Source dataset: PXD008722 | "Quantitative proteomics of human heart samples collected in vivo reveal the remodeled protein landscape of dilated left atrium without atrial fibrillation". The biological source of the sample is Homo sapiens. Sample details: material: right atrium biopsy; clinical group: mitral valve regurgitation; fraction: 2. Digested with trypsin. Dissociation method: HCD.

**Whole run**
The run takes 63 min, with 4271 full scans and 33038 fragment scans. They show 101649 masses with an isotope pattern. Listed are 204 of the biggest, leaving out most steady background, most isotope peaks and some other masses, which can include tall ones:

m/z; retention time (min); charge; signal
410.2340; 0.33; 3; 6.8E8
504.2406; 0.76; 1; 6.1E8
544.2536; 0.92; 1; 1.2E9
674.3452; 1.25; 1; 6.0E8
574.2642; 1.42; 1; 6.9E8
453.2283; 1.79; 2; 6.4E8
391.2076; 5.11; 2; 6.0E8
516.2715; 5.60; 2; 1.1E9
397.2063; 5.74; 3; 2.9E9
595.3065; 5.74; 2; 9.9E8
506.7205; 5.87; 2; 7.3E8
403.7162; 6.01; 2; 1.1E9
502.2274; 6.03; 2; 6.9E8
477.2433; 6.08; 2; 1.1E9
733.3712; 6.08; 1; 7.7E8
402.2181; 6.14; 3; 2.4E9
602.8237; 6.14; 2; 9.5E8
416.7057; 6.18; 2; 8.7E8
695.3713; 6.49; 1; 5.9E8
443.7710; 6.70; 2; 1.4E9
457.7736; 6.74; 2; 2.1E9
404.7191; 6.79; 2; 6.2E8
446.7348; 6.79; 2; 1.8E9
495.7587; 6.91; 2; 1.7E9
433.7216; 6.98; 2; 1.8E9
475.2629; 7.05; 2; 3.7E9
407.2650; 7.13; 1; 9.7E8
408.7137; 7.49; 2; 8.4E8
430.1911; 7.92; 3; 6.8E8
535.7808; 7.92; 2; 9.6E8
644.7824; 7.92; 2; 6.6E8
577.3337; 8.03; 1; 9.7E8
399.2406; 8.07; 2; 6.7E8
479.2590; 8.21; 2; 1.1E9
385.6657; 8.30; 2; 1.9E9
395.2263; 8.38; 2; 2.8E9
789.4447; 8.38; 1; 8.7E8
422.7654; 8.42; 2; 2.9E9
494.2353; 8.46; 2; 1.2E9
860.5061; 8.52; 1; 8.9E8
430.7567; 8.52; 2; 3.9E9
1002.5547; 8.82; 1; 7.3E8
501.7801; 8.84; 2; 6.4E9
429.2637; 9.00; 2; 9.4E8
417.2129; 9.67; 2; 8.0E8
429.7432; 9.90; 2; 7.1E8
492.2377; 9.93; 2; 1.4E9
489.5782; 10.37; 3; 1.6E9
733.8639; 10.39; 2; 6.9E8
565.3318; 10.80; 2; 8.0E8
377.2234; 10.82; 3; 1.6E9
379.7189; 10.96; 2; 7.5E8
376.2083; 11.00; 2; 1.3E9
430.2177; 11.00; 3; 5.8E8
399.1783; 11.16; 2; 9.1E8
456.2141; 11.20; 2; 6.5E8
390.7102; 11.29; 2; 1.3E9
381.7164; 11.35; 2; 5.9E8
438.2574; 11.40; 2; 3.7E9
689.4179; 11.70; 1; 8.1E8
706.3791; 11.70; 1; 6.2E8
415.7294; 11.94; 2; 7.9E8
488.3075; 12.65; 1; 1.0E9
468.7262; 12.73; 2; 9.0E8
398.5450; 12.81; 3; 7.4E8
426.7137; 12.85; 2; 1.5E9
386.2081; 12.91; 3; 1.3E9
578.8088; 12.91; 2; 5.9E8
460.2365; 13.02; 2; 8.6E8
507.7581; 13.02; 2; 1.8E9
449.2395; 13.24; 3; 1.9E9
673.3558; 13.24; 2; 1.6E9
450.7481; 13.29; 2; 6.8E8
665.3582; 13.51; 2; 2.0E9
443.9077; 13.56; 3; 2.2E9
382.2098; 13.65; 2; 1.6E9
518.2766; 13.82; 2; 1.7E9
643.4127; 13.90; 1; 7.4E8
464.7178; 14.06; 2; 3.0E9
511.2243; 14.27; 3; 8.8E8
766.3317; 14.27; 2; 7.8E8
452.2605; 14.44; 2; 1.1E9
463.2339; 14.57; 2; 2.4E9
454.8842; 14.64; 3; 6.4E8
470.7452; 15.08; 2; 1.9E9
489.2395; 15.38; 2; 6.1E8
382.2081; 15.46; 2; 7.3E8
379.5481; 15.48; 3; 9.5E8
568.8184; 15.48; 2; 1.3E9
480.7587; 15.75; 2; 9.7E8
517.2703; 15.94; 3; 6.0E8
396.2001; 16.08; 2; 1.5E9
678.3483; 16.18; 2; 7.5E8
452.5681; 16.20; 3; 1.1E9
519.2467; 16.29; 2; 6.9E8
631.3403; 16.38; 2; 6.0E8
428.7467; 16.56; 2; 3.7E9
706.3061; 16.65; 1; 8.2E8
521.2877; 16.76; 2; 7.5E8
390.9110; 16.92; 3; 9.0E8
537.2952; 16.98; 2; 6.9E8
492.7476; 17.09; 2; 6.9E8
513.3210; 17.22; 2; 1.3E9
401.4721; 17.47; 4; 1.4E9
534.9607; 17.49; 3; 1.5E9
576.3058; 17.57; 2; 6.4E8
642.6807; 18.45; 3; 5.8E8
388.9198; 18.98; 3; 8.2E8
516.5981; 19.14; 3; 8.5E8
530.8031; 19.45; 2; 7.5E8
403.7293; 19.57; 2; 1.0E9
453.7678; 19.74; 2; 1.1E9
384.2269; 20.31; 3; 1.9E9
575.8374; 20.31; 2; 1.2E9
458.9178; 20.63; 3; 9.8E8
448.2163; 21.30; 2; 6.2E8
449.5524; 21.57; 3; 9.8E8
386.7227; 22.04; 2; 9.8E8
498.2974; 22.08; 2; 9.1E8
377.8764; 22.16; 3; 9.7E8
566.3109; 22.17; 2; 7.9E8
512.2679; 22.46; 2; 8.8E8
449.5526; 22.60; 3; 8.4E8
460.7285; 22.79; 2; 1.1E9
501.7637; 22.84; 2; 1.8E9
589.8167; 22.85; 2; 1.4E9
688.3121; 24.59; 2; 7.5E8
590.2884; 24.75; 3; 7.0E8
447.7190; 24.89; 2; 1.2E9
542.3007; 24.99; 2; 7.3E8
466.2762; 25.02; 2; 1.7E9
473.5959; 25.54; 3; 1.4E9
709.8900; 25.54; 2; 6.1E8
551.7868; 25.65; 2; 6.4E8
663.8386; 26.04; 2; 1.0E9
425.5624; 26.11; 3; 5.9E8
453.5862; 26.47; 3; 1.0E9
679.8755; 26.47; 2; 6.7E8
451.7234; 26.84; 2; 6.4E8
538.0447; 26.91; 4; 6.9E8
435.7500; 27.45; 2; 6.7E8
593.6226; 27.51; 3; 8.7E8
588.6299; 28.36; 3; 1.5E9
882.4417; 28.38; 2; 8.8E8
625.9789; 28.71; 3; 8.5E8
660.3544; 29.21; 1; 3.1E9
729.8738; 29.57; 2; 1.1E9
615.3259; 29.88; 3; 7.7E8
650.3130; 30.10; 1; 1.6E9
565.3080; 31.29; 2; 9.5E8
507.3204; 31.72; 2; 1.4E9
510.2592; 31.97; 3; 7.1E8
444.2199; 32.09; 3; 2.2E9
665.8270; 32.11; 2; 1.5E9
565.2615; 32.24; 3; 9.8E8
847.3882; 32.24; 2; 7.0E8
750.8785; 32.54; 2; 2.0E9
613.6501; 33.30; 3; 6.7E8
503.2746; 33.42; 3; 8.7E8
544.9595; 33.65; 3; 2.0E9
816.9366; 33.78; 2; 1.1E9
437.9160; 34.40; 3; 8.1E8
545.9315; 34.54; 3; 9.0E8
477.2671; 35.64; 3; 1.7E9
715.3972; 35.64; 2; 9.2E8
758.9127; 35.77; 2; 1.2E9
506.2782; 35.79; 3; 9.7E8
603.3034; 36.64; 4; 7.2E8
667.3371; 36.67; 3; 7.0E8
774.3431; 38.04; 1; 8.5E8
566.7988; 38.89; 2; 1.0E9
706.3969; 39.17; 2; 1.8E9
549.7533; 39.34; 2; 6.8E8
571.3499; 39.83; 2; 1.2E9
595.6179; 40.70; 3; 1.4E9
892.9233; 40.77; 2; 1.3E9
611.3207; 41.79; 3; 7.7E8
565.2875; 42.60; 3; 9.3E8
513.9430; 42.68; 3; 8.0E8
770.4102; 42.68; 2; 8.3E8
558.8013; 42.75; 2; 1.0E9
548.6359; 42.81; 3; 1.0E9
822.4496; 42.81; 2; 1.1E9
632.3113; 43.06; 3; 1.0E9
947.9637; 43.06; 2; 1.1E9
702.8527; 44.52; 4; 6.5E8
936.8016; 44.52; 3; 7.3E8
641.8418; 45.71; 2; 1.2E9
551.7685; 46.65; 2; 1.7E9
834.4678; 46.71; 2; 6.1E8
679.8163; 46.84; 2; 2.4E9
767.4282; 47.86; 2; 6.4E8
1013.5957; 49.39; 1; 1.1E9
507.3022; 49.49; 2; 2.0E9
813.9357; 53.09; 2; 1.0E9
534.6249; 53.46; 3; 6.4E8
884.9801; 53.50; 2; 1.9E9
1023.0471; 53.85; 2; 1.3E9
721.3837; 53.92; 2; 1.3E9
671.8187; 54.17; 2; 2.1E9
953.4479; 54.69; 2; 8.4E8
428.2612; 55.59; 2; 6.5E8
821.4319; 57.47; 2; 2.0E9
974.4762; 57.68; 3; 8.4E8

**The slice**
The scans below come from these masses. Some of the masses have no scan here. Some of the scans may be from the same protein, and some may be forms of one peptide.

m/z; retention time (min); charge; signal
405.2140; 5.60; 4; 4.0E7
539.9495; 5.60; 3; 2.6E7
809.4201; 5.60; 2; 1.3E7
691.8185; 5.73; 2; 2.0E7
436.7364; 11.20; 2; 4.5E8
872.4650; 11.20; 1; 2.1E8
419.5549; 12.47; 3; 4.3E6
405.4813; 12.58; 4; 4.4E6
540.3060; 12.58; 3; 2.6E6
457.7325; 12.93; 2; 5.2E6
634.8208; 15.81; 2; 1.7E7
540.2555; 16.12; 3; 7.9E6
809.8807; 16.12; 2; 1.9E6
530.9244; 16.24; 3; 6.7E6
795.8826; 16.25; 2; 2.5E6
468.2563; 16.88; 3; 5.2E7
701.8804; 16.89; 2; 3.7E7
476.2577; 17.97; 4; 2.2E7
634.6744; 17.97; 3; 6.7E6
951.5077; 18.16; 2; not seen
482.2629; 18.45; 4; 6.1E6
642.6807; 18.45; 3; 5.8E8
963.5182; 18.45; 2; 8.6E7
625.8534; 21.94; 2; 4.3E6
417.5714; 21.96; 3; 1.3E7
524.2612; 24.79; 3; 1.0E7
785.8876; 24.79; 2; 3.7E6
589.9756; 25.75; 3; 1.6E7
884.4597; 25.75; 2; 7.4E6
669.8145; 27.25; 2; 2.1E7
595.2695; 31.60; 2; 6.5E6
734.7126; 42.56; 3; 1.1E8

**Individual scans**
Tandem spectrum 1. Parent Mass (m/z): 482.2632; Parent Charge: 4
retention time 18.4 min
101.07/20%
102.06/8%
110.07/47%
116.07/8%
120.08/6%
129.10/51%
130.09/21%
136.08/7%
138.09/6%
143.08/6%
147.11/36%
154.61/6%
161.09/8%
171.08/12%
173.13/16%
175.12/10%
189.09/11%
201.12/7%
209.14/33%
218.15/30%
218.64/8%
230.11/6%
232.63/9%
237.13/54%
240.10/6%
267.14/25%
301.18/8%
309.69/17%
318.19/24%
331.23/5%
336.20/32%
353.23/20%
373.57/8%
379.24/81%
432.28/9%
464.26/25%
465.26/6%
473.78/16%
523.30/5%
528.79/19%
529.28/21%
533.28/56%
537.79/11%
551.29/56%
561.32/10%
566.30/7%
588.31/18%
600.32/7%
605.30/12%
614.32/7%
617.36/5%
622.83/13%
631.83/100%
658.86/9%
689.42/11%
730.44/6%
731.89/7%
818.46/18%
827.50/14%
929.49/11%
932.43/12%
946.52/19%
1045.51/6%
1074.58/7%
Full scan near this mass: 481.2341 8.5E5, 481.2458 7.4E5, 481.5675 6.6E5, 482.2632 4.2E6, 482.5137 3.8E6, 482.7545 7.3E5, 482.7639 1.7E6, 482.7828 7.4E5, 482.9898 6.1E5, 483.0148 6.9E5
Suggested sequence: HVVQSISTQQEKETIAK
Estimated probability: 99%
Other contenders: none close
From: ATP synthase peripheral stalk subunit b, mitochondrial (ATP5PB, P24539)
Peak identities: imm Q (101.07) | imm E (102.06) | imm H (110.07) | y1-H2O (129.10) | y1-NH3 (130.09) | y1 (147.11) | int. ST-CO (161.09) | int. ST-H2O (171.08) | int. ST (189.09) | y2-NH3 (201.12) | a2 (209.14) | y2 (218.15) | int. TQ (230.11) | b4^2+ (232.63) | b2 (237.13) | b5-H2O^2+ (267.14) | b3-H2O (318.19) | y3 (331.23) | b3 (336.20) | y4 (432.28) | b4 (464.26) | a5 (523.30) | y9-H2O^2+ (528.79) | y9-NH3^2+ (529.28) | b5-H2O (533.28) | y9^2+ (537.79) | b5 (551.29) | y5 (561.32) | y10^2+ (588.31) | y11-H2O^2+ (622.83) | y11^2+ (631.83) | y6 (689.42) | y13^2+ (731.89) | y7 (818.46) | y8-NH3 (929.49) | y8 (946.52) | y9 (1074.58)

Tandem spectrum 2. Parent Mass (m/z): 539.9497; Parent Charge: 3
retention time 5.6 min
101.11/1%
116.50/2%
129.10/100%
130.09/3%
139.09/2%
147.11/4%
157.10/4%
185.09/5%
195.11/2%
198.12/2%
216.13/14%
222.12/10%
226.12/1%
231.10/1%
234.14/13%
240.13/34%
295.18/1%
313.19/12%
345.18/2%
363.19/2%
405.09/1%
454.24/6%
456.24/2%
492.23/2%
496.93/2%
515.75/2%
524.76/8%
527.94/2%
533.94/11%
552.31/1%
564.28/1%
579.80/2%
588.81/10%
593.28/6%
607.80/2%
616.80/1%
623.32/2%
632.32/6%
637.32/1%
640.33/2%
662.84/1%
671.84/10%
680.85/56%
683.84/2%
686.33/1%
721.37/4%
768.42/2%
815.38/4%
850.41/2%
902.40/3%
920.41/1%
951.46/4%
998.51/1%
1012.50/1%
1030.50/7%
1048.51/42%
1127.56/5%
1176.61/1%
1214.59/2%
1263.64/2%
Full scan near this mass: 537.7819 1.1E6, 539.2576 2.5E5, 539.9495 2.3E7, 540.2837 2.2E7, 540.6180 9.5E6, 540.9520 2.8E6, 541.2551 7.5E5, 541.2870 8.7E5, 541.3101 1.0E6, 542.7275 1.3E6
Suggested sequence: EKPSKPTEKTEESK
Estimated probability: 99%
Other contenders: none close
From: Calpastatin (CAST, P20810)
Peak identities: imm K (101.11) | y1-H2O (129.10) | y1-NH3 (130.09) | y1 (147.11) | int. PS-CO (157.10) | int. PS (185.09) | y2-H2O (216.13) | int. TE (231.10) | y2 (234.14) | b2-H2O (240.13) | int. KPS-H2O (295.18) | int. KPS (313.19) | y3-H2O (345.18) | y3 (363.19) | y12^3+ (454.24) | int. KPTE (456.24) | y4 (492.23) | y13^3+ (496.93) | y9-H2O^2+ (515.75) | y9^2+ (524.76) | prec-H2O^3+ (533.94) | b5-H2O (552.31) | y10-H2O^2+ (579.80) | y10^2+ (588.81) | y5 (593.28) | y11-H2O^2+ (623.32) | y11^2+ (632.32) | int. PSKPTE (640.33) | y12-H2O^2+ (671.84) | y12^2+ (680.85) | b12-H2O^2+ (683.84) | int. PTEKTE (686.33) | y6 (721.37) | b7 (768.42) | y7 (850.41) | y8 (951.46) | y9-H2O (1030.50) | y9 (1048.51) | y10 (1176.61) | y11 (1263.64)

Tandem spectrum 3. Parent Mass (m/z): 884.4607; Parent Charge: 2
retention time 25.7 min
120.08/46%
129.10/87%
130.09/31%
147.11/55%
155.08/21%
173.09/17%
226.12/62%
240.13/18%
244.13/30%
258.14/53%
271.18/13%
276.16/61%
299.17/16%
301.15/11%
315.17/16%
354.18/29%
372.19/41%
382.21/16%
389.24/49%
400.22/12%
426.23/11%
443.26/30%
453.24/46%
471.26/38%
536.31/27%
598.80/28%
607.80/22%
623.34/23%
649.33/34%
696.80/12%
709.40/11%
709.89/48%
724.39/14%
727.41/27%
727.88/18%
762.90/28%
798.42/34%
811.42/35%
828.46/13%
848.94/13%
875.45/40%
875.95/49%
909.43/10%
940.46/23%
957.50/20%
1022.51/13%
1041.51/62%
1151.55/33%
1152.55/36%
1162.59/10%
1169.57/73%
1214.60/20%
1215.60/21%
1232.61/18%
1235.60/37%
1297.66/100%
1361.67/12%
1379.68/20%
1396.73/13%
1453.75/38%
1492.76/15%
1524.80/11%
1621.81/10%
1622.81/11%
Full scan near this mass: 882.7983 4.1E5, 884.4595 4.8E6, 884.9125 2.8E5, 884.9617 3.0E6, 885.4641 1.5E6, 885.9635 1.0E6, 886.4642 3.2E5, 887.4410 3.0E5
Suggested sequence: ATAAGVKQTESTSFLEK
Estimated probability: 99%
Other contenders: none close
From: Proteasome subunit alpha type-6 (PSMA6, P60900)
Peak identities: imm F (120.08) | y1-H2O (129.10) | y1-NH3 (130.09) | y1 (147.11) | b2-H2O (155.08) | b2 (173.09) | b3-H2O (226.12) | b3 (244.13) | y2-H2O (258.14) | y2 (276.16) | int. AAGV (299.17) | int. TAAG (301.15) | b4 (315.17) | b5-H2O (354.18) | b5 (372.19) | y3 (389.24) | a6 (443.26) | b6-H2O (453.24) | b6 (471.26) | y4 (536.31) | b13-H2O^2+ (607.80) | y5 (623.34) | y11^2+ (649.33) | b8-H2O (709.40) | y6 (724.39) | b8 (727.41) | y14^2+ (762.90) | y15^2+ (798.42) | y7 (811.42) | b9 (828.46) | y16^2+ (848.94) | prec-H2O^2+ (875.45) | prec-NH3^2+ (875.95) | y8 (940.46) | b10 (957.50) | y9 (1041.51) | y10-H2O (1151.55) | y10-NH3 (1152.55) | y10 (1169.57) | b13-H2O (1214.60) | b13-H2O M+1 (1215.60) | b13 (1232.61) | y11 (1297.66) | b14-H2O (1361.67) | b14 (1379.68) | y12 (1396.73) | y13 (1453.75) | b15 (1492.76) | b16 (1621.81) | b16 M+1 (1622.81)

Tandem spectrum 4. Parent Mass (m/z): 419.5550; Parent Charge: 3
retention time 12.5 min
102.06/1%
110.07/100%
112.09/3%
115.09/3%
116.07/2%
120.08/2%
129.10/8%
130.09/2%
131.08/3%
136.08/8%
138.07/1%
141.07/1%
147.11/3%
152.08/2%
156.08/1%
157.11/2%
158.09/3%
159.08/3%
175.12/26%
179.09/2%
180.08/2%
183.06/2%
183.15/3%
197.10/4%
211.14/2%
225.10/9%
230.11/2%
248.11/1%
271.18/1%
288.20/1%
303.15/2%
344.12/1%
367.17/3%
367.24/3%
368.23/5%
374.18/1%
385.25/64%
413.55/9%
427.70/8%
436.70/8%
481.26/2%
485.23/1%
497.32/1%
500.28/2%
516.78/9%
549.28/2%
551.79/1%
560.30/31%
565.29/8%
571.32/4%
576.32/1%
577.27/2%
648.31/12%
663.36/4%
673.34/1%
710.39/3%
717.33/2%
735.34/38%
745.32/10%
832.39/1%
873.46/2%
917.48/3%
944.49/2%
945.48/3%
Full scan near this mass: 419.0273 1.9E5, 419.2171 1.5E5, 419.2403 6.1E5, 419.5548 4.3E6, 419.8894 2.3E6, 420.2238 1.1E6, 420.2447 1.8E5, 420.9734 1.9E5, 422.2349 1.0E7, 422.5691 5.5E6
Suggested sequence: HSAAYRADPLR
Estimated probability: 99%
Other contenders: none close
From: FUN14 domain-containing protein 2 (FUNDC2, Q9BWH2)
Peak identities: imm H (110.07) | imm R-NH3 (112.09) | int. SA-CO (131.08) | imm Y (136.08) | int. SA-H2O (141.07) | y1-H2O (157.11) | y1-NH3 (158.09) | int. SA (159.08) | y1 (175.12) | int. PL-CO (183.15) | a2 (197.10) | int. PL (211.14) | b2 (225.10) | int. SAA (230.11) | y2-NH3 (271.18) | y2 (288.20) | b4 (367.17) | y3-H2O (367.24) | y3-NH3 (368.23) | y3 (385.25) | prec-H2O^3+ (413.55) | b8-H2O^2+ (427.70) | b8^2+ (436.70) | y8^2+ (481.26) | b9^2+ (485.23) | y4 (500.28) | y9^2+ (516.78) | y10^2+ (560.30) | y5 (571.32) | y6-NH3 (710.39) | y7-NH3 (873.46) | y8-NH3 (944.49)

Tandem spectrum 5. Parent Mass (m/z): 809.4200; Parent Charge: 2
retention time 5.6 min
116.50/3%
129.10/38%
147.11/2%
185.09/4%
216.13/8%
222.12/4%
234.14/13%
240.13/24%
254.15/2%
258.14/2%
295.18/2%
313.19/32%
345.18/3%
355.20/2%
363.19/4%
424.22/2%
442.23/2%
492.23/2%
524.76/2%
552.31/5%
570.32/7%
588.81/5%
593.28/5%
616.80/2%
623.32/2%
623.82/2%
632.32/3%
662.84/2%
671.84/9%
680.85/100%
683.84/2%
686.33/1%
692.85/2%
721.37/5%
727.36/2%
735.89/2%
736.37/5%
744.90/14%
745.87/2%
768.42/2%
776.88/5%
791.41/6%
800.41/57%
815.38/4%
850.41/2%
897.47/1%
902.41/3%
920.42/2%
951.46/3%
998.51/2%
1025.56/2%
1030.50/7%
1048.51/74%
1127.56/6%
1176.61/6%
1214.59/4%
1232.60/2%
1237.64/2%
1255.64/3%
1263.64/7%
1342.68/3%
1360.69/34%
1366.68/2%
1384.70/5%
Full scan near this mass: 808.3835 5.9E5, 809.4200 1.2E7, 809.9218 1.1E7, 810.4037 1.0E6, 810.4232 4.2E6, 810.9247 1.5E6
The same neutral mass as scan 2, in a different charge state and at about the same time. Shared peaks include scan 2's y8, y9, y9^2+, y10, y10^2+, y11, y11^2+ and y12^2+.
Suggested sequence: EKPSKPTEKTEESK
Estimated probability: 99%
Other contenders: none close
From: Calpastatin (CAST, P20810)
Peak identities: y1-H2O (129.10) | y1 (147.11) | int. PS (185.09) | y2-H2O (216.13) | y2 (234.14) | b2-H2O (240.13) | b2 (258.14) | int. KPS-H2O (295.18) | int. KPS (313.19) | y3-H2O (345.18) | b3 (355.20) | y3 (363.19) | b4-H2O (424.22) | b4 (442.23) | y4 (492.23) | y9^2+ (524.76) | b5-H2O (552.31) | b5 (570.32) | y10^2+ (588.81) | y5 (593.28) | y11-H2O^2+ (623.32) | y11-H2O^2+ M+1 (623.82) | y11^2+ (632.32) | y12-H2O^2+ (671.84) | y12^2+ (680.85) | b12-H2O^2+ (683.84) | int. PTEKTE (686.33) | b12^2+ (692.85) | y6 (721.37) | b13-H2O^2+ (727.36) | y13-H2O^2+ (735.89) | b13^2+ (736.37) | y13^2+ (744.90) | b7 (768.42) | prec-H2O^2+ (800.41) | y7 (850.41) | b8 (897.47) | y8 (951.46) | b9 (1025.56) | y9-H2O (1030.50) | y9 (1048.51) | y10 (1176.61) | b11-H2O (1237.64) | b11 (1255.64) | y11 (1263.64) | y12-H2O (1342.68) | y12 (1360.69) | b12-H2O (1366.68) | b12 (1384.70)

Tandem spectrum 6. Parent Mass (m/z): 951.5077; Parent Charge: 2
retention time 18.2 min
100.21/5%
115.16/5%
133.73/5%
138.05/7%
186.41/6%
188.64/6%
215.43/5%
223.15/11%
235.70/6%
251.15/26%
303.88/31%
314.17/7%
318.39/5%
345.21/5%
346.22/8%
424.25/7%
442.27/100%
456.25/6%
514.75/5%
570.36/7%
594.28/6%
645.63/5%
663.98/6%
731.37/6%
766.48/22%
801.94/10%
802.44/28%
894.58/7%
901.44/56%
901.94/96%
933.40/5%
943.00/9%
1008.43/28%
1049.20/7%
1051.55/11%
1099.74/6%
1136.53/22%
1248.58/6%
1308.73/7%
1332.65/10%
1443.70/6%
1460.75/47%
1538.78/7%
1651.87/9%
Suggested sequence: HLLDDNGQDKPVKPPTK
Estimated probability: 99%
Other contenders: none close
From: Calpastatin (CAST, P20810)
Peak identities: a2 (223.15) | b2 (251.15) | y3 (345.21) | b3-H2O (346.22) | y4-H2O (424.25) | y4 (442.27) | y5 (570.36) | b5 (594.28) | y7 (766.48) | y8 (894.58) | prec-NH3^2+ (943.00) | b9 (1008.43) | b10 (1136.53) | y12 (1308.73) | b12 (1332.65) | b13 (1460.75) | y14 (1538.78) | y15 (1651.87)

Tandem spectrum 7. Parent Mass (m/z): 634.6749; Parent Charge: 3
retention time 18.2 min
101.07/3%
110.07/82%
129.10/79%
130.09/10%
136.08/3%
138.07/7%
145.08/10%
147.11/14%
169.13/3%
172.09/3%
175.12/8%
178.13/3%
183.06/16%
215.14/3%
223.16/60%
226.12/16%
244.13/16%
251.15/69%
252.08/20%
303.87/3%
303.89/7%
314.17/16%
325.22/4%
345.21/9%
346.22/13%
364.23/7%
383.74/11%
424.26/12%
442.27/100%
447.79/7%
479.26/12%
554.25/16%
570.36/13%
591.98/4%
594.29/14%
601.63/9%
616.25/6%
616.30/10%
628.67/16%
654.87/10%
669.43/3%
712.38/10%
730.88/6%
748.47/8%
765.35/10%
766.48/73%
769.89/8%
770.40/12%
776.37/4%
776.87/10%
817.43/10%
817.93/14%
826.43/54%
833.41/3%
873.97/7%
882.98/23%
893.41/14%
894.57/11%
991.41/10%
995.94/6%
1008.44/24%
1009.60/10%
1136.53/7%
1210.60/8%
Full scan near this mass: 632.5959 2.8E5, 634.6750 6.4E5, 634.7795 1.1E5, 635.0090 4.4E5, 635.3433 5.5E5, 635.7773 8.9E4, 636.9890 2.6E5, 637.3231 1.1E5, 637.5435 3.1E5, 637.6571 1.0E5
The same neutral mass as scan 6, at another charge and at about the same time. The peaks in common include that scan's b5, b9, b10, y3, y4, y5, y7 and y8.
Suggested sequence: HLLDDNGQDKPVKPPTK
Estimated probability: 99%
Other contenders: none close
From: Calpastatin (CAST, P20810)
Peak identities: imm Q (101.07) | imm H (110.07) | y1-H2O (129.10) | y1-NH3 (130.09) | y1 (147.11) | a2 (223.16) | int. DK (244.13) | b2 (251.15) | int. KPV (325.22) | y3 (345.21) | b3-H2O (346.22) | b3 (364.23) | y7^2+ (383.74) | y4-H2O (424.26) | y4 (442.27) | y8^2+ (447.79) | b4 (479.26) | y5 (570.36) | b5 (594.29) | prec-H2O^3+ (628.67) | y12^2+ (654.87) | y6 (669.43) | y13^2+ (712.38) | b13^2+ (730.88) | y7-H2O (748.47) | b7 (765.35) | y7 (766.48) | y14^2+ (769.89) | b14-H2O^2+ (770.40) | y15-H2O^2+ (817.43) | y15-H2O^2+ M+1 (817.93) | y15^2+ (826.43) | y16-H2O^2+ (873.97) | y16^2+ (882.98) | b8 (893.41) | y8 (894.57) | b9-NH3 (991.41) | b9 (1008.44) | y9 (1009.60) | b10 (1136.53)

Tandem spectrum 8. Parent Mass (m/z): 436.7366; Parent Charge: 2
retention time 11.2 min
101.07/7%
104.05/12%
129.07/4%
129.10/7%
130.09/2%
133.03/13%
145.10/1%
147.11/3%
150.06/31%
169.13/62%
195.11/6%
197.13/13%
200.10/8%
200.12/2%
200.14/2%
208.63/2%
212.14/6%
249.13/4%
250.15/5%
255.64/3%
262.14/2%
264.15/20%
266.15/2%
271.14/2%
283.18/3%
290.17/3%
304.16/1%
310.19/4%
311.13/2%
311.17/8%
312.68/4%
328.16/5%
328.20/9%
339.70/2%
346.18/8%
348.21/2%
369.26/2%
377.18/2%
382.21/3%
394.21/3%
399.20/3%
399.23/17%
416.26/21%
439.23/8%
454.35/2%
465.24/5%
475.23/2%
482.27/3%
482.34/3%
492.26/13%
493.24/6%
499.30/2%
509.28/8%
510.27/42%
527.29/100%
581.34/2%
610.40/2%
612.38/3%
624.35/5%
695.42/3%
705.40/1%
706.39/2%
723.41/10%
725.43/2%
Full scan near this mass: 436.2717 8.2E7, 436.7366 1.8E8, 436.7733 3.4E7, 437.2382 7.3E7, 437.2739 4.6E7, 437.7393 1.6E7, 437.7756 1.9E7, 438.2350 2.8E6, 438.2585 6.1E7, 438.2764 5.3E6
Suggested sequence: KAQAQPVM
Estimated probability: 99%
Other contenders: none close
From: ATP synthase peripheral stalk subunit b, mitochondrial (ATP5PB, P24539)
Peak identities: imm Q (101.07) | imm M (104.05) | y1 (150.06) | int. PV-CO (169.13) | int. PV (197.13) | int. AQ (200.10) | b4^2+ (200.12) | b2 (200.14) | y2 (249.13) | b5-NH3^2+ (255.64) | b5^2+ (264.15) | int. AQA (271.14) | b6-NH3^2+ (304.16) | b3-H2O (310.19) | b3-NH3 (311.17) | b6^2+ (312.68) | int. QAQ (328.16) | b3 (328.20) | y3 (346.18) | b4-NH3 (382.21) | int. AQAQ (399.20) | b4 (399.23) | a5 (499.30) | b5-H2O (509.28) | b5-NH3 (510.27) | b5 (527.29) | b6 (624.35) | a7 (695.42) | b7-H2O (705.40) | b7-NH3 (706.39) | b7 (723.41)
Likely interfering peptide: RLVIQDK, charge 2, m/z 436.27; its peaks: y1 (147.11) | y2 (262.14) | b3 (369.26) | b4 (482.34) | b5 (610.40) | b6 (725.43)

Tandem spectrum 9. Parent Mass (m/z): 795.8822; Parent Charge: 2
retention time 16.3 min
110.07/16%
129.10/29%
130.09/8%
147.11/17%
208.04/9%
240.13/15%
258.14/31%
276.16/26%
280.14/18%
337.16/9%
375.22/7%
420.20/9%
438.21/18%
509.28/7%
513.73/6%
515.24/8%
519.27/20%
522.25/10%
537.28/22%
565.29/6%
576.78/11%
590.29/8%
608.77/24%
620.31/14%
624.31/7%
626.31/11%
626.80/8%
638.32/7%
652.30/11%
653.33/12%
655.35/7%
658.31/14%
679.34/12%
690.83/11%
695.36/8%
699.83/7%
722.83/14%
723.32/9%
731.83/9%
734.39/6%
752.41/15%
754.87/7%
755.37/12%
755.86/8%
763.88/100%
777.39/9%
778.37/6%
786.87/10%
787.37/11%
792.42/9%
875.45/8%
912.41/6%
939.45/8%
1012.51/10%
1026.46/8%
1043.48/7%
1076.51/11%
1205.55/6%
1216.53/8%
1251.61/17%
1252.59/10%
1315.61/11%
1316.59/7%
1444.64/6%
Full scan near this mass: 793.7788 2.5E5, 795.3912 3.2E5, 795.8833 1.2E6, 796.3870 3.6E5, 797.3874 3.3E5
Suggested sequence: KEQEHM[Oxidation]INW[Trp->Kynurenin]VEK
Estimated probability: 90%
Other contenders: none close
From: ATP synthase peripheral stalk subunit b, mitochondrial (ATP5PB, P24539)
Peak identities: imm H (110.07) | y1-H2O (129.10) | y1-NH3 (130.09) | y1 (147.11) | b2-H2O (240.13) | b2 (258.14) | y2 (276.16) | y3 (375.22) | b8^2+ (513.73) | b4 (515.24) | y4 (565.29) | b9^2+ (608.77) | a5 (624.31) | b5 (652.30) | b10^2+ (658.31) | y5 (679.34) | y11-CH4SO^2+ (699.83) | b11^2+ (722.83) | y11-NH3^2+ (723.32) | y11^2+ (731.83) | prec-CH4SO^2+ (763.88) | prec-H2O^2+ (786.87) | prec-NH3^2+ (787.37) | y6 (792.42) | y7-CH4SO (875.45) | b7 (912.41) | y7 (939.45) | y8-CH4SO (1012.51) | b8 (1026.46) | y8 (1076.51) | y9 (1205.55) | b9 (1216.53) | b10-CH4SO (1251.61) | b10 (1315.61) | y10-NH3 (1316.59) | b11 (1444.64)

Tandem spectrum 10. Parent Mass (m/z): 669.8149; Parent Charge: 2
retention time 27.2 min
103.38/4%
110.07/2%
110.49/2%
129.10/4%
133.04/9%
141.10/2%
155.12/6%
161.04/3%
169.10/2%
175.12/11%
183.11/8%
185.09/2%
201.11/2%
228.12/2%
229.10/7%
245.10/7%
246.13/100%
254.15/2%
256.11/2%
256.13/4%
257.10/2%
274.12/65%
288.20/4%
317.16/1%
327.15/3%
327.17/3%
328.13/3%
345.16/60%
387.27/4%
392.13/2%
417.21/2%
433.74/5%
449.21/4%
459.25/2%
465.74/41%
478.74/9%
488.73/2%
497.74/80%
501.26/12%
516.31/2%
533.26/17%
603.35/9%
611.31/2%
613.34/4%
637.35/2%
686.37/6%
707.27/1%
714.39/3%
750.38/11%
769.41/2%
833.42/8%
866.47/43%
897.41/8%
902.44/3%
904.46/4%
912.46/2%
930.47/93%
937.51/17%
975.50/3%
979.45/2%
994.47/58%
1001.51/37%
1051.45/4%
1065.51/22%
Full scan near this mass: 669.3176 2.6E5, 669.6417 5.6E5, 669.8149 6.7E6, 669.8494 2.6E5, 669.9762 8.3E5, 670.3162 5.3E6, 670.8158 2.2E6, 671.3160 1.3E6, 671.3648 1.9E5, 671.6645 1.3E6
Suggested sequence: C[Carbamidomethyl]LAPM[Oxidation]M[Oxidation]SEVIR
Estimated probability: 99%
Other contenders: none close
From: Trifunctional enzyme subunit alpha, mitochondrial (HADHA, P40939)
Peak identities: a1 (133.04) | int. AP-CO (141.10) | int. AP (169.10) | y1 (175.12) | int. PM[Oxidation] (245.10) | a2 (246.13) | b2-H2O (256.11) | b2 (274.12) | y2 (288.20) | a3 (317.16) | b3-H2O (327.15) | b3 (345.16) | y3 (387.27) | int. PM[Oxidation]M[Oxidation] (392.13) | y7-CH4SO^2+ (417.21) | y7^2+ (449.21) | y8-CH4SO^2+ (465.74) | y8-H2O^2+ (488.73) | y8^2+ (497.74) | y9-CH4SO^2+ (501.26) | y4 (516.31) | y9^2+ (533.26) | y5 (603.35) | int. PM[Oxidation]M[Oxidation]SEV (707.27) | y6 (750.38) | y7-CH4SO (833.42) | y7 (897.41) | y8-CH4SO (930.47) | y8 (994.47) | y9-CH4SO (1001.51) | y9 (1065.51)

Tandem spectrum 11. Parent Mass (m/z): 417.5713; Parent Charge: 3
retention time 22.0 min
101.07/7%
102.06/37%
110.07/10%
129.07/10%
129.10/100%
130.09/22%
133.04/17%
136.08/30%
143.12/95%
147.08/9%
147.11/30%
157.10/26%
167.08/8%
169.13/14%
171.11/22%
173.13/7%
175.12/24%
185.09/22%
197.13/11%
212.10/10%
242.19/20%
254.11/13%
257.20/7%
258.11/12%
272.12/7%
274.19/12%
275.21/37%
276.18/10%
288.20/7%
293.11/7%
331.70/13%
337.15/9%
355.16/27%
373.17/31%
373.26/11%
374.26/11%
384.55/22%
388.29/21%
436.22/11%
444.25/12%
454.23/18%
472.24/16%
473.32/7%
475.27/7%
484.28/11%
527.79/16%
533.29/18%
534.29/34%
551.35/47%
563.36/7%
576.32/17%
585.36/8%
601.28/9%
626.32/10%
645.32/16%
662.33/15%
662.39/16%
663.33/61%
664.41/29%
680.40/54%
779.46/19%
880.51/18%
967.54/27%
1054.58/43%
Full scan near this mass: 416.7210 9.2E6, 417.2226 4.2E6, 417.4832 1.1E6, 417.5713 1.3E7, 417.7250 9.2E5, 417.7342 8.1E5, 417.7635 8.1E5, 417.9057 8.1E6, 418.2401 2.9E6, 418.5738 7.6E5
Suggested sequence: VPSSTVEYLKK
Estimated probability: 99%
Other contenders: none close
From: Mth938 domain-containing protein (AAMDC, Q9H7C9)
Peak identities: imm E (102.06) | y1-H2O (129.10) | y1-NH3 (130.09) | imm Y (136.08) | y1 (147.11) | a2 (169.13) | b2 (197.13) | int. PSS-H2O (254.11) | y2-H2O (257.20) | int. PSS (272.12) | y2 (275.21) | y4^2+ (276.18) | y5-H2O^2+ (331.70) | int. PSST (373.17) | y10^3+ (384.55) | y3 (388.29) | a5 (444.25) | b5-H2O (454.23) | b5 (472.24) | y8-H2O^2+ (475.27) | y8^2+ (484.28) | y9^2+ (527.79) | int. EYLK (534.29) | y4 (551.35) | y10^2+ (576.32) | int. PSSTVE (601.28) | y5-H2O (662.39) | y5 (680.40) | y6 (779.46) | y7 (880.51) | y8 (967.54) | y9 (1054.58)

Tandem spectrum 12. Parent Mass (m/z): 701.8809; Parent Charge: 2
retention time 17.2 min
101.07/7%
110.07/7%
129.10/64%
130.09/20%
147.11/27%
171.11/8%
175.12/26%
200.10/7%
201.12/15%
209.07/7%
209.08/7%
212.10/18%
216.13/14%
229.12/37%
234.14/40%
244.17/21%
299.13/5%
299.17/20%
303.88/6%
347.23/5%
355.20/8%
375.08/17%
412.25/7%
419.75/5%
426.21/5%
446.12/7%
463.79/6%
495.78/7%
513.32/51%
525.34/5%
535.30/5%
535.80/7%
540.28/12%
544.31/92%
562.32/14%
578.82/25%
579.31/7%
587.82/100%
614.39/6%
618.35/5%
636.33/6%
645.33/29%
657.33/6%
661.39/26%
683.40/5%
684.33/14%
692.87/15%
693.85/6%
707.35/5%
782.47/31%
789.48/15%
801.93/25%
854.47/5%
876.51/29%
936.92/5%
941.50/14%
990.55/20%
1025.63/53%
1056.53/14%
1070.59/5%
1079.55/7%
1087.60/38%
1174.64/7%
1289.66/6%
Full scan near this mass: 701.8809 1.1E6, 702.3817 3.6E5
Suggested sequence: IN[Deamidated]SPNSKVNTLSK
Estimated probability: 99%
Other contenders: none close
From: Trifunctional enzyme subunit alpha, mitochondrial (HADHA, P40939)
Peak identities: y1-H2O (129.10) | y1-NH3 (130.09) | y1 (147.11) | a2 (201.12) | int. PN (212.10) | y2-H2O (216.13) | b2 (229.12) | y2 (234.14) | int. SPN (299.13) | y3 (347.23) | y9^2+ (495.78) | y10-H2O^2+ (535.30) | y10-NH3^2+ (535.80) | y10^2+ (544.31) | y5 (562.32) | y11-H2O^2+ (578.82) | y11-NH3^2+ (579.31) | y11^2+ (587.82) | y12-H2O^2+ (636.33) | y12^2+ (645.33) | y6 (661.39) | prec-H2O^2+ (692.87) | y7 (789.48) | y8 (876.51) | y9 (990.55) | b10 (1056.53) | y10 (1087.60) | y11 (1174.64) | y12 (1289.66)

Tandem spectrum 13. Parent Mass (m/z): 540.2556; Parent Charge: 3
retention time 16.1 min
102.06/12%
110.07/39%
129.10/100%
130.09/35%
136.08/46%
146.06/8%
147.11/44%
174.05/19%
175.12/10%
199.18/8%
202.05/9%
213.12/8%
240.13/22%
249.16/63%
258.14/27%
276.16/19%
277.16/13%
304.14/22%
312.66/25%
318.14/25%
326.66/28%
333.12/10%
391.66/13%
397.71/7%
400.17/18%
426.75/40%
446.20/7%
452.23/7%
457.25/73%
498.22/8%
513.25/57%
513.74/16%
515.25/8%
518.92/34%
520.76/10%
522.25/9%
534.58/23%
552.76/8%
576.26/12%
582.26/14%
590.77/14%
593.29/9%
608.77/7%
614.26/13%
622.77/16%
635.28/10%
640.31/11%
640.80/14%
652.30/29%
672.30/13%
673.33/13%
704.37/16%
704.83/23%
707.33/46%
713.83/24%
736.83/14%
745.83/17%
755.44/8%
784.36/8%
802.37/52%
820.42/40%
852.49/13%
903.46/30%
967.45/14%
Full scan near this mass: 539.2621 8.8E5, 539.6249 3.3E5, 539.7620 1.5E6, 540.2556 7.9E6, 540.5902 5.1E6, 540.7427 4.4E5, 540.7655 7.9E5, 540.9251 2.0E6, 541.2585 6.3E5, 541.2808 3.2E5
Compared with scan 9, this peptide measures about 28.00 Da heavier. Shared peaks include scan 9's b2, b4, b5, b8^2+, y1 and y2. Moved by the same mass, divided by the ion's charge: that scan's b9^2+ to 622.77, b10^2+ to 672.30, b11^2+ to 736.83, y4 to 593.29, y5 to 707.33.
Suggested sequence: KEQEHM[Oxidation]INW[Dioxidation]VEK
Estimated probability: 90%
Other contenders: none close
From: ATP synthase peripheral stalk subunit b, mitochondrial (ATP5PB, P24539)
Peak identities: imm E (102.06) | imm H (110.07) | y1-H2O (129.10) | y1-NH3 (130.09) | y1 (147.11) | b2-H2O (240.13) | b2 (258.14) | y2 (276.16) | b5-NH3^2+ (318.14) | b5^2+ (326.66) | int. NW[Dioxidation] (333.12) | b6-NH3^2+ (391.66) | b6^2+ (400.17) | int. INW[Dioxidation] (446.20) | b4-NH3 (498.22) | b8^2+ (513.74) | b4 (515.25) | prec-CH4SO^3+ (518.92) | y8-CH4SO^2+ (520.76) | prec-NH3^3+ (534.58) | y8^2+ (552.76) | y4-NH3 (576.26) | y4 (593.29) | y9-NH3^2+ (608.77) | b9-NH3^2+ (614.26) | b9^2+ (622.77) | b5-NH3 (635.28) | b5 (652.30) | b10^2+ (672.30) | y5 (707.33) | y11-CH4SO^2+ (713.83) | b11^2+ (736.83) | y11^2+ (745.83) | y6 (820.42) | y7-CH4SO (903.46) | y7 (967.45)

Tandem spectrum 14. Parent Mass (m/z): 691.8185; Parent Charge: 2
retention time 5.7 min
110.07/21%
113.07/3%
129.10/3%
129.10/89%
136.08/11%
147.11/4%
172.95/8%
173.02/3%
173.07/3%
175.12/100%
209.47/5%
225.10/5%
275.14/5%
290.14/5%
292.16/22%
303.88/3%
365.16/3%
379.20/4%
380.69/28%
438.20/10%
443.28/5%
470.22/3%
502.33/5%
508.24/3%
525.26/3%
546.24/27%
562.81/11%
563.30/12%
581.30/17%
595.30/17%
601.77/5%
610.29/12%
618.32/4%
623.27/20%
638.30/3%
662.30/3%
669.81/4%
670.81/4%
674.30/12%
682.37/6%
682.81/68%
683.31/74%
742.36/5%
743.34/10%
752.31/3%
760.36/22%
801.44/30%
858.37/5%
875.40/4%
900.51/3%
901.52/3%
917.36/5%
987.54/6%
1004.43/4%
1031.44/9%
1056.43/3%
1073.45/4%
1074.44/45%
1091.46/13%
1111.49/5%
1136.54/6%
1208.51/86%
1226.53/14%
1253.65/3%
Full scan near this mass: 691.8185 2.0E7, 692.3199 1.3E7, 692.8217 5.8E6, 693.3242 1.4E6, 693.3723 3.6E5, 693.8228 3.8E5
Suggested sequence: YKSEDEANRDR
Estimated probability: 99%
Other contenders: none close
From: Heat shock-related 70 kDa protein 2 (HSPA2, P54652)
Peak identities: imm Y (136.08) | y1 (175.12) | b2-NH3 (275.14) | y2 (290.14) | b2 (292.16) | b3 (379.20) | y6^2+ (380.69) | y7^2+ (438.20) | b4 (508.24) | y9^2+ (546.24) | y10-NH3^2+ (601.77) | y10^2+ (610.29) | b5 (623.27) | prec-H2O^2+ (682.81) | prec-NH3^2+ (683.31) | y6-H2O (742.36) | y6-NH3 (743.34) | b6 (752.31) | y6 (760.36) | y7-NH3 (858.37) | y7 (875.40) | y8 (1004.43) | y9-H2O (1073.45) | y9-NH3 (1074.44) | y9 (1091.46) | b10 (1208.51)
Likely interfering peptide: KEHSVPSDKQVK, charge 2, m/z 691.38; its peaks: y1 (147.11) | y4 (502.33) | b5 (581.30) | y7 (801.44) | y8 (900.51) | y9 (987.54) | y11 (1253.65)

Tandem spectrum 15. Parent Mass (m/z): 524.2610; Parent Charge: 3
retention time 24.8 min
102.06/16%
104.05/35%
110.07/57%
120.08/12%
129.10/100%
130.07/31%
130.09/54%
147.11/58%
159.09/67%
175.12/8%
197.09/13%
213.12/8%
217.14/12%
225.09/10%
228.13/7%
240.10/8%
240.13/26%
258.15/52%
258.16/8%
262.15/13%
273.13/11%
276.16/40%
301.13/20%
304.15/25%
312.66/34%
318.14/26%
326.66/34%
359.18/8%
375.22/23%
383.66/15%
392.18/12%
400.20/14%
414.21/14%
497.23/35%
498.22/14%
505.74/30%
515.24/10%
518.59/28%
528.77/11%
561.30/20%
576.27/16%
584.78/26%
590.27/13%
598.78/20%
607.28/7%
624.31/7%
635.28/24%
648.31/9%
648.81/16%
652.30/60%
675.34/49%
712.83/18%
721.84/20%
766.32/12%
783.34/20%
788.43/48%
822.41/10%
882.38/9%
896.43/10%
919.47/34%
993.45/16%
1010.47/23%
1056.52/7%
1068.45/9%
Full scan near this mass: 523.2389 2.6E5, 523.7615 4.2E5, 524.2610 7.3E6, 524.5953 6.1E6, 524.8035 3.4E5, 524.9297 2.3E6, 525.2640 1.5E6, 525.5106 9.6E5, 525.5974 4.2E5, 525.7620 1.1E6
Relative to scan 9, this peptide measures about 19.99 Da lighter. The peaks in common include scan 9's b2, b4, b5, y1, y2 and y3. Shifted by that mass, divided by the ion's charge: scan 9's b9^2+ to 598.78, b10^2+ to 648.31, b11^2+ to 712.83, y7 to 919.47, y8 to 1056.52.
Suggested sequence: KEQEHMINWVEK
Estimated probability: 99%
Other contenders: none close
From: ATP synthase peripheral stalk subunit b, mitochondrial (ATP5PB, P24539)
Peak identities: imm E (102.06) | imm M (104.05) | imm H (110.07) | y1-H2O (129.10) | y1-NH3 (130.09) | y1 (147.11) | imm W (159.09) | int. IN (228.13) | b2-H2O (240.13) | b2 (258.15) | int. NW-CO (273.13) | y2 (276.16) | int. NW (301.13) | b5-NH3^2+ (318.14) | b5^2+ (326.66) | int. MIN (359.18) | y3 (375.22) | b6-NH3^2+ (383.66) | b6^2+ (392.18) | int. NWV (400.20) | int. INW (414.21) | b4-NH3 (498.22) | b8^2+ (505.74) | b4 (515.24) | prec-NH3^3+ (518.59) | y8^2+ (528.77) | y4 (561.30) | y9-NH3^2+ (584.78) | b9-NH3^2+ (590.27) | b9^2+ (598.78) | a5 (624.31) | b5-NH3 (635.28) | b10^2+ (648.31) | y10-NH3^2+ (648.81) | b5 (652.30) | y5 (675.34) | b11^2+ (712.83) | y11^2+ (721.84) | b6-NH3 (766.32) | b6 (783.34) | y6 (788.43) | b7 (896.43) | y7 (919.47) | b8-NH3 (993.45) | b8 (1010.47) | y8 (1056.52)

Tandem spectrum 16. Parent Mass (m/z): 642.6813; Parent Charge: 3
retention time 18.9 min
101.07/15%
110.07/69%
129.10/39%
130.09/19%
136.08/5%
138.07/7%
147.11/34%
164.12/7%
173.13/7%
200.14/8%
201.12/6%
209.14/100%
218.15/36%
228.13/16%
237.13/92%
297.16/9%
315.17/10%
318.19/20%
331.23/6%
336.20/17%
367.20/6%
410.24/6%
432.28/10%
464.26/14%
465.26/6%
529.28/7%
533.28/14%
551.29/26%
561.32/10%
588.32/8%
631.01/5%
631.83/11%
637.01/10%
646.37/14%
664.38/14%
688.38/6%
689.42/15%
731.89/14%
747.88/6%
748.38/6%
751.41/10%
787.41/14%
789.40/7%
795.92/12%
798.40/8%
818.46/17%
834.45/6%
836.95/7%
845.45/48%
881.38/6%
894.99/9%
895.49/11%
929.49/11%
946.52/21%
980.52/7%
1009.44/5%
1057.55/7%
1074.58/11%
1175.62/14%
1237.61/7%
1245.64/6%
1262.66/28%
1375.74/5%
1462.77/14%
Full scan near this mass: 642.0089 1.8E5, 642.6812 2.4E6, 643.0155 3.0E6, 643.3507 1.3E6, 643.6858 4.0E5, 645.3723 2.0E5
Same neutral mass as scan 1, in a different charge state. The peaks in common include scan 1's y5, y6, y7, y8, y9, y10^2+, y11^2+ and y13^2+.
Suggested sequence: HVVQSISTQQEKETIAK
Estimated probability: 99%
Other contenders: none close
From: ATP synthase peripheral stalk subunit b, mitochondrial (ATP5PB, P24539)
Peak identities: imm Q (101.07) | imm H (110.07) | y1-H2O (129.10) | y1-NH3 (130.09) | y1 (147.11) | y2-H2O (200.14) | y2-NH3 (201.12) | a2 (209.14) | y2 (218.15) | int. VQ (228.13) | b2 (237.13) | int. VQS-H2O (297.16) | int. VQS (315.17) | b3-H2O (318.19) | y3 (331.23) | b3 (336.20) | b7-H2O^2+ (367.20) | y4 (432.28) | b4 (464.26) | y9-NH3^2+ (529.28) | b5-H2O (533.28) | b5 (551.29) | y5 (561.32) | y10^2+ (588.32) | y11^2+ (631.83) | prec-NH3^3+ (637.01) | b6-H2O (646.37) | b6 (664.38) | y12^2+ (688.38) | y6 (689.42) | y13^2+ (731.89) | b13^2+ (747.88) | b13^2+ M+1 (748.38) | b7 (751.41) | y14-NH3^2+ (787.41) | b14-H2O^2+ (789.40) | y14^2+ (795.92) | b14^2+ (798.40) | y7 (818.46) | b8-H2O (834.45) | y15-NH3^2+ (836.95) | y15^2+ (845.45) | y16^2+ (894.99) | y16^2+ M+1 (895.49) | y8-NH3 (929.49) | y8 (946.52) | b9 (980.52) | y9-NH3 (1057.55) | y9 (1074.58) | y10 (1175.62) | b11 (1237.61) | y11-NH3 (1245.64) | y11 (1262.66) | y12 (1375.74) | y13 (1462.77)

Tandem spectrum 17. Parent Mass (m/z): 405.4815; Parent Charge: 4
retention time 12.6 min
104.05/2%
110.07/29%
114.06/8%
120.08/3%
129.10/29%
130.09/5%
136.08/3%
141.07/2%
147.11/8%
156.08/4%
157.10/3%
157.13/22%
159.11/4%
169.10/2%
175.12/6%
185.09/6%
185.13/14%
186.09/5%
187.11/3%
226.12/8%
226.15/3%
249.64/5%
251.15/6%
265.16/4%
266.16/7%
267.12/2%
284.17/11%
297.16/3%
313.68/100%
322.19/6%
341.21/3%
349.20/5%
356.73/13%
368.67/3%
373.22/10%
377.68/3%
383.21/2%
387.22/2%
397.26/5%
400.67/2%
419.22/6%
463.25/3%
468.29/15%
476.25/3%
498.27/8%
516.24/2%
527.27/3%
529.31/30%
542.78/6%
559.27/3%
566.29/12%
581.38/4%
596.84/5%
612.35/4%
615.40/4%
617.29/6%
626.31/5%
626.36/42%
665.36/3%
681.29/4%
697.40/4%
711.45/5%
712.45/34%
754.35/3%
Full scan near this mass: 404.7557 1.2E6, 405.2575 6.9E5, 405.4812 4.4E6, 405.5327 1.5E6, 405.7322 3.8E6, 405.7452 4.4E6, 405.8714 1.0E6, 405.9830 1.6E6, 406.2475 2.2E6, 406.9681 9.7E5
Suggested sequence: [Acetyl]-AANKPKGQNSLALHK
Estimated probability: 99%
Other contenders: none close
From: Ras-related protein Ral-A (RALA, P11233)
Peak identities: imm H (110.07) | b1 (114.06) | y1-H2O (129.10) | y1-NH3 (130.09) | y1 (147.11) | a2 (157.10) | b2 (185.09) | y2-H2O (266.16) | y2 (284.17) | y7-NH3^2+ (383.21) | y3 (397.26) | y4 (468.29) | b9^2+ (476.25) | y5 (581.38) | y11^2+ (596.84)

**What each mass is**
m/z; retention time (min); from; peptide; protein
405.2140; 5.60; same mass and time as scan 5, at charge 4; EKPSKPTEKTEESK; CAST
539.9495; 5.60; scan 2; EKPSKPTEKTEESK; CAST
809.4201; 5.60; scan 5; EKPSKPTEKTEESK; CAST
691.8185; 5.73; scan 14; YKSEDEANRDR; HSPA2
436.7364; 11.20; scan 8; KAQAQPVM; ATP5PB
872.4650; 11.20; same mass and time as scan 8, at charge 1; KAQAQPVM; ATP5PB
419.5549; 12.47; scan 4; HSAAYRADPLR; FUNDC2
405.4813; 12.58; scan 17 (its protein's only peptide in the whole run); [Acetyl]-AANKPKGQNSLALHK; RALA (rests on one peptide)
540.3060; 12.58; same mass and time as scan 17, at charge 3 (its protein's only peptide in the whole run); [Acetyl]-AANKPKGQNSLALHK; RALA (rests on one peptide)
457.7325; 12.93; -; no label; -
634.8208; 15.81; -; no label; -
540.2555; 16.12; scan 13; KEQEHM[Oxidation]INW[Dioxidation]VEK; ATP5PB
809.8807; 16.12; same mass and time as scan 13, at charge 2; KEQEHM[Oxidation]INW[Dioxidation]VEK; ATP5PB
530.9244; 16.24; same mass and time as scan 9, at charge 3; KEQEHM[Oxidation]INW[Trp->Kynurenin]VEK; ATP5PB
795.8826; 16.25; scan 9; KEQEHM[Oxidation]INW[Trp->Kynurenin]VEK; ATP5PB
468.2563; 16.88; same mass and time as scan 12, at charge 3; IN[Deamidated]SPNSKVNTLSK; HADHA
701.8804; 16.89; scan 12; IN[Deamidated]SPNSKVNTLSK; HADHA
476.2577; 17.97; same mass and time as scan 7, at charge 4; HLLDDNGQDKPVKPPTK; CAST
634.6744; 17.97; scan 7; HLLDDNGQDKPVKPPTK; CAST
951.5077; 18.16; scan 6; HLLDDNGQDKPVKPPTK; CAST
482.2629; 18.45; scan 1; HVVQSISTQQEKETIAK; ATP5PB
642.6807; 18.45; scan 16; HVVQSISTQQEKETIAK; ATP5PB
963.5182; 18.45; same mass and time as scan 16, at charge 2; HVVQSISTQQEKETIAK; ATP5PB
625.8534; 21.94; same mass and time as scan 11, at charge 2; VPSSTVEYLKK; AAMDC
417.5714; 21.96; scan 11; VPSSTVEYLKK; AAMDC
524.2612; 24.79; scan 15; KEQEHMINWVEK; ATP5PB
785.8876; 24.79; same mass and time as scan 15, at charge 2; KEQEHMINWVEK; ATP5PB
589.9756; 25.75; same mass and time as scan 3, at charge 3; ATAAGVKQTESTSFLEK; PSMA6
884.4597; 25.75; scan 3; ATAAGVKQTESTSFLEK; PSMA6
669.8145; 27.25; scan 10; C[Carbamidomethyl]LAPM[Oxidation]M[Oxidation]SEVIR; HADHA
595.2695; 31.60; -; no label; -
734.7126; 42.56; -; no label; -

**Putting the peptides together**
- Scans 1, 8, 9, 13, 15 and 16: 3 peptides of ATP synthase peripheral stalk subunit b, mitochondrial (ATP5PB, P24539). These scans cover residues 210-238 and 249-256 of its 256 residues.
- Scans 2, 5, 6 and 7: 2 peptides of Calpastatin (CAST, P20810). These scans cover residues 383-396 and 620-636 of its 708 residues.
- Scans 10 and 12: 2 peptides of Trifunctional enzyme subunit alpha, mitochondrial (HADHA, P40939). These scans cover residues 54-66 and 550-560 of its 763 residues.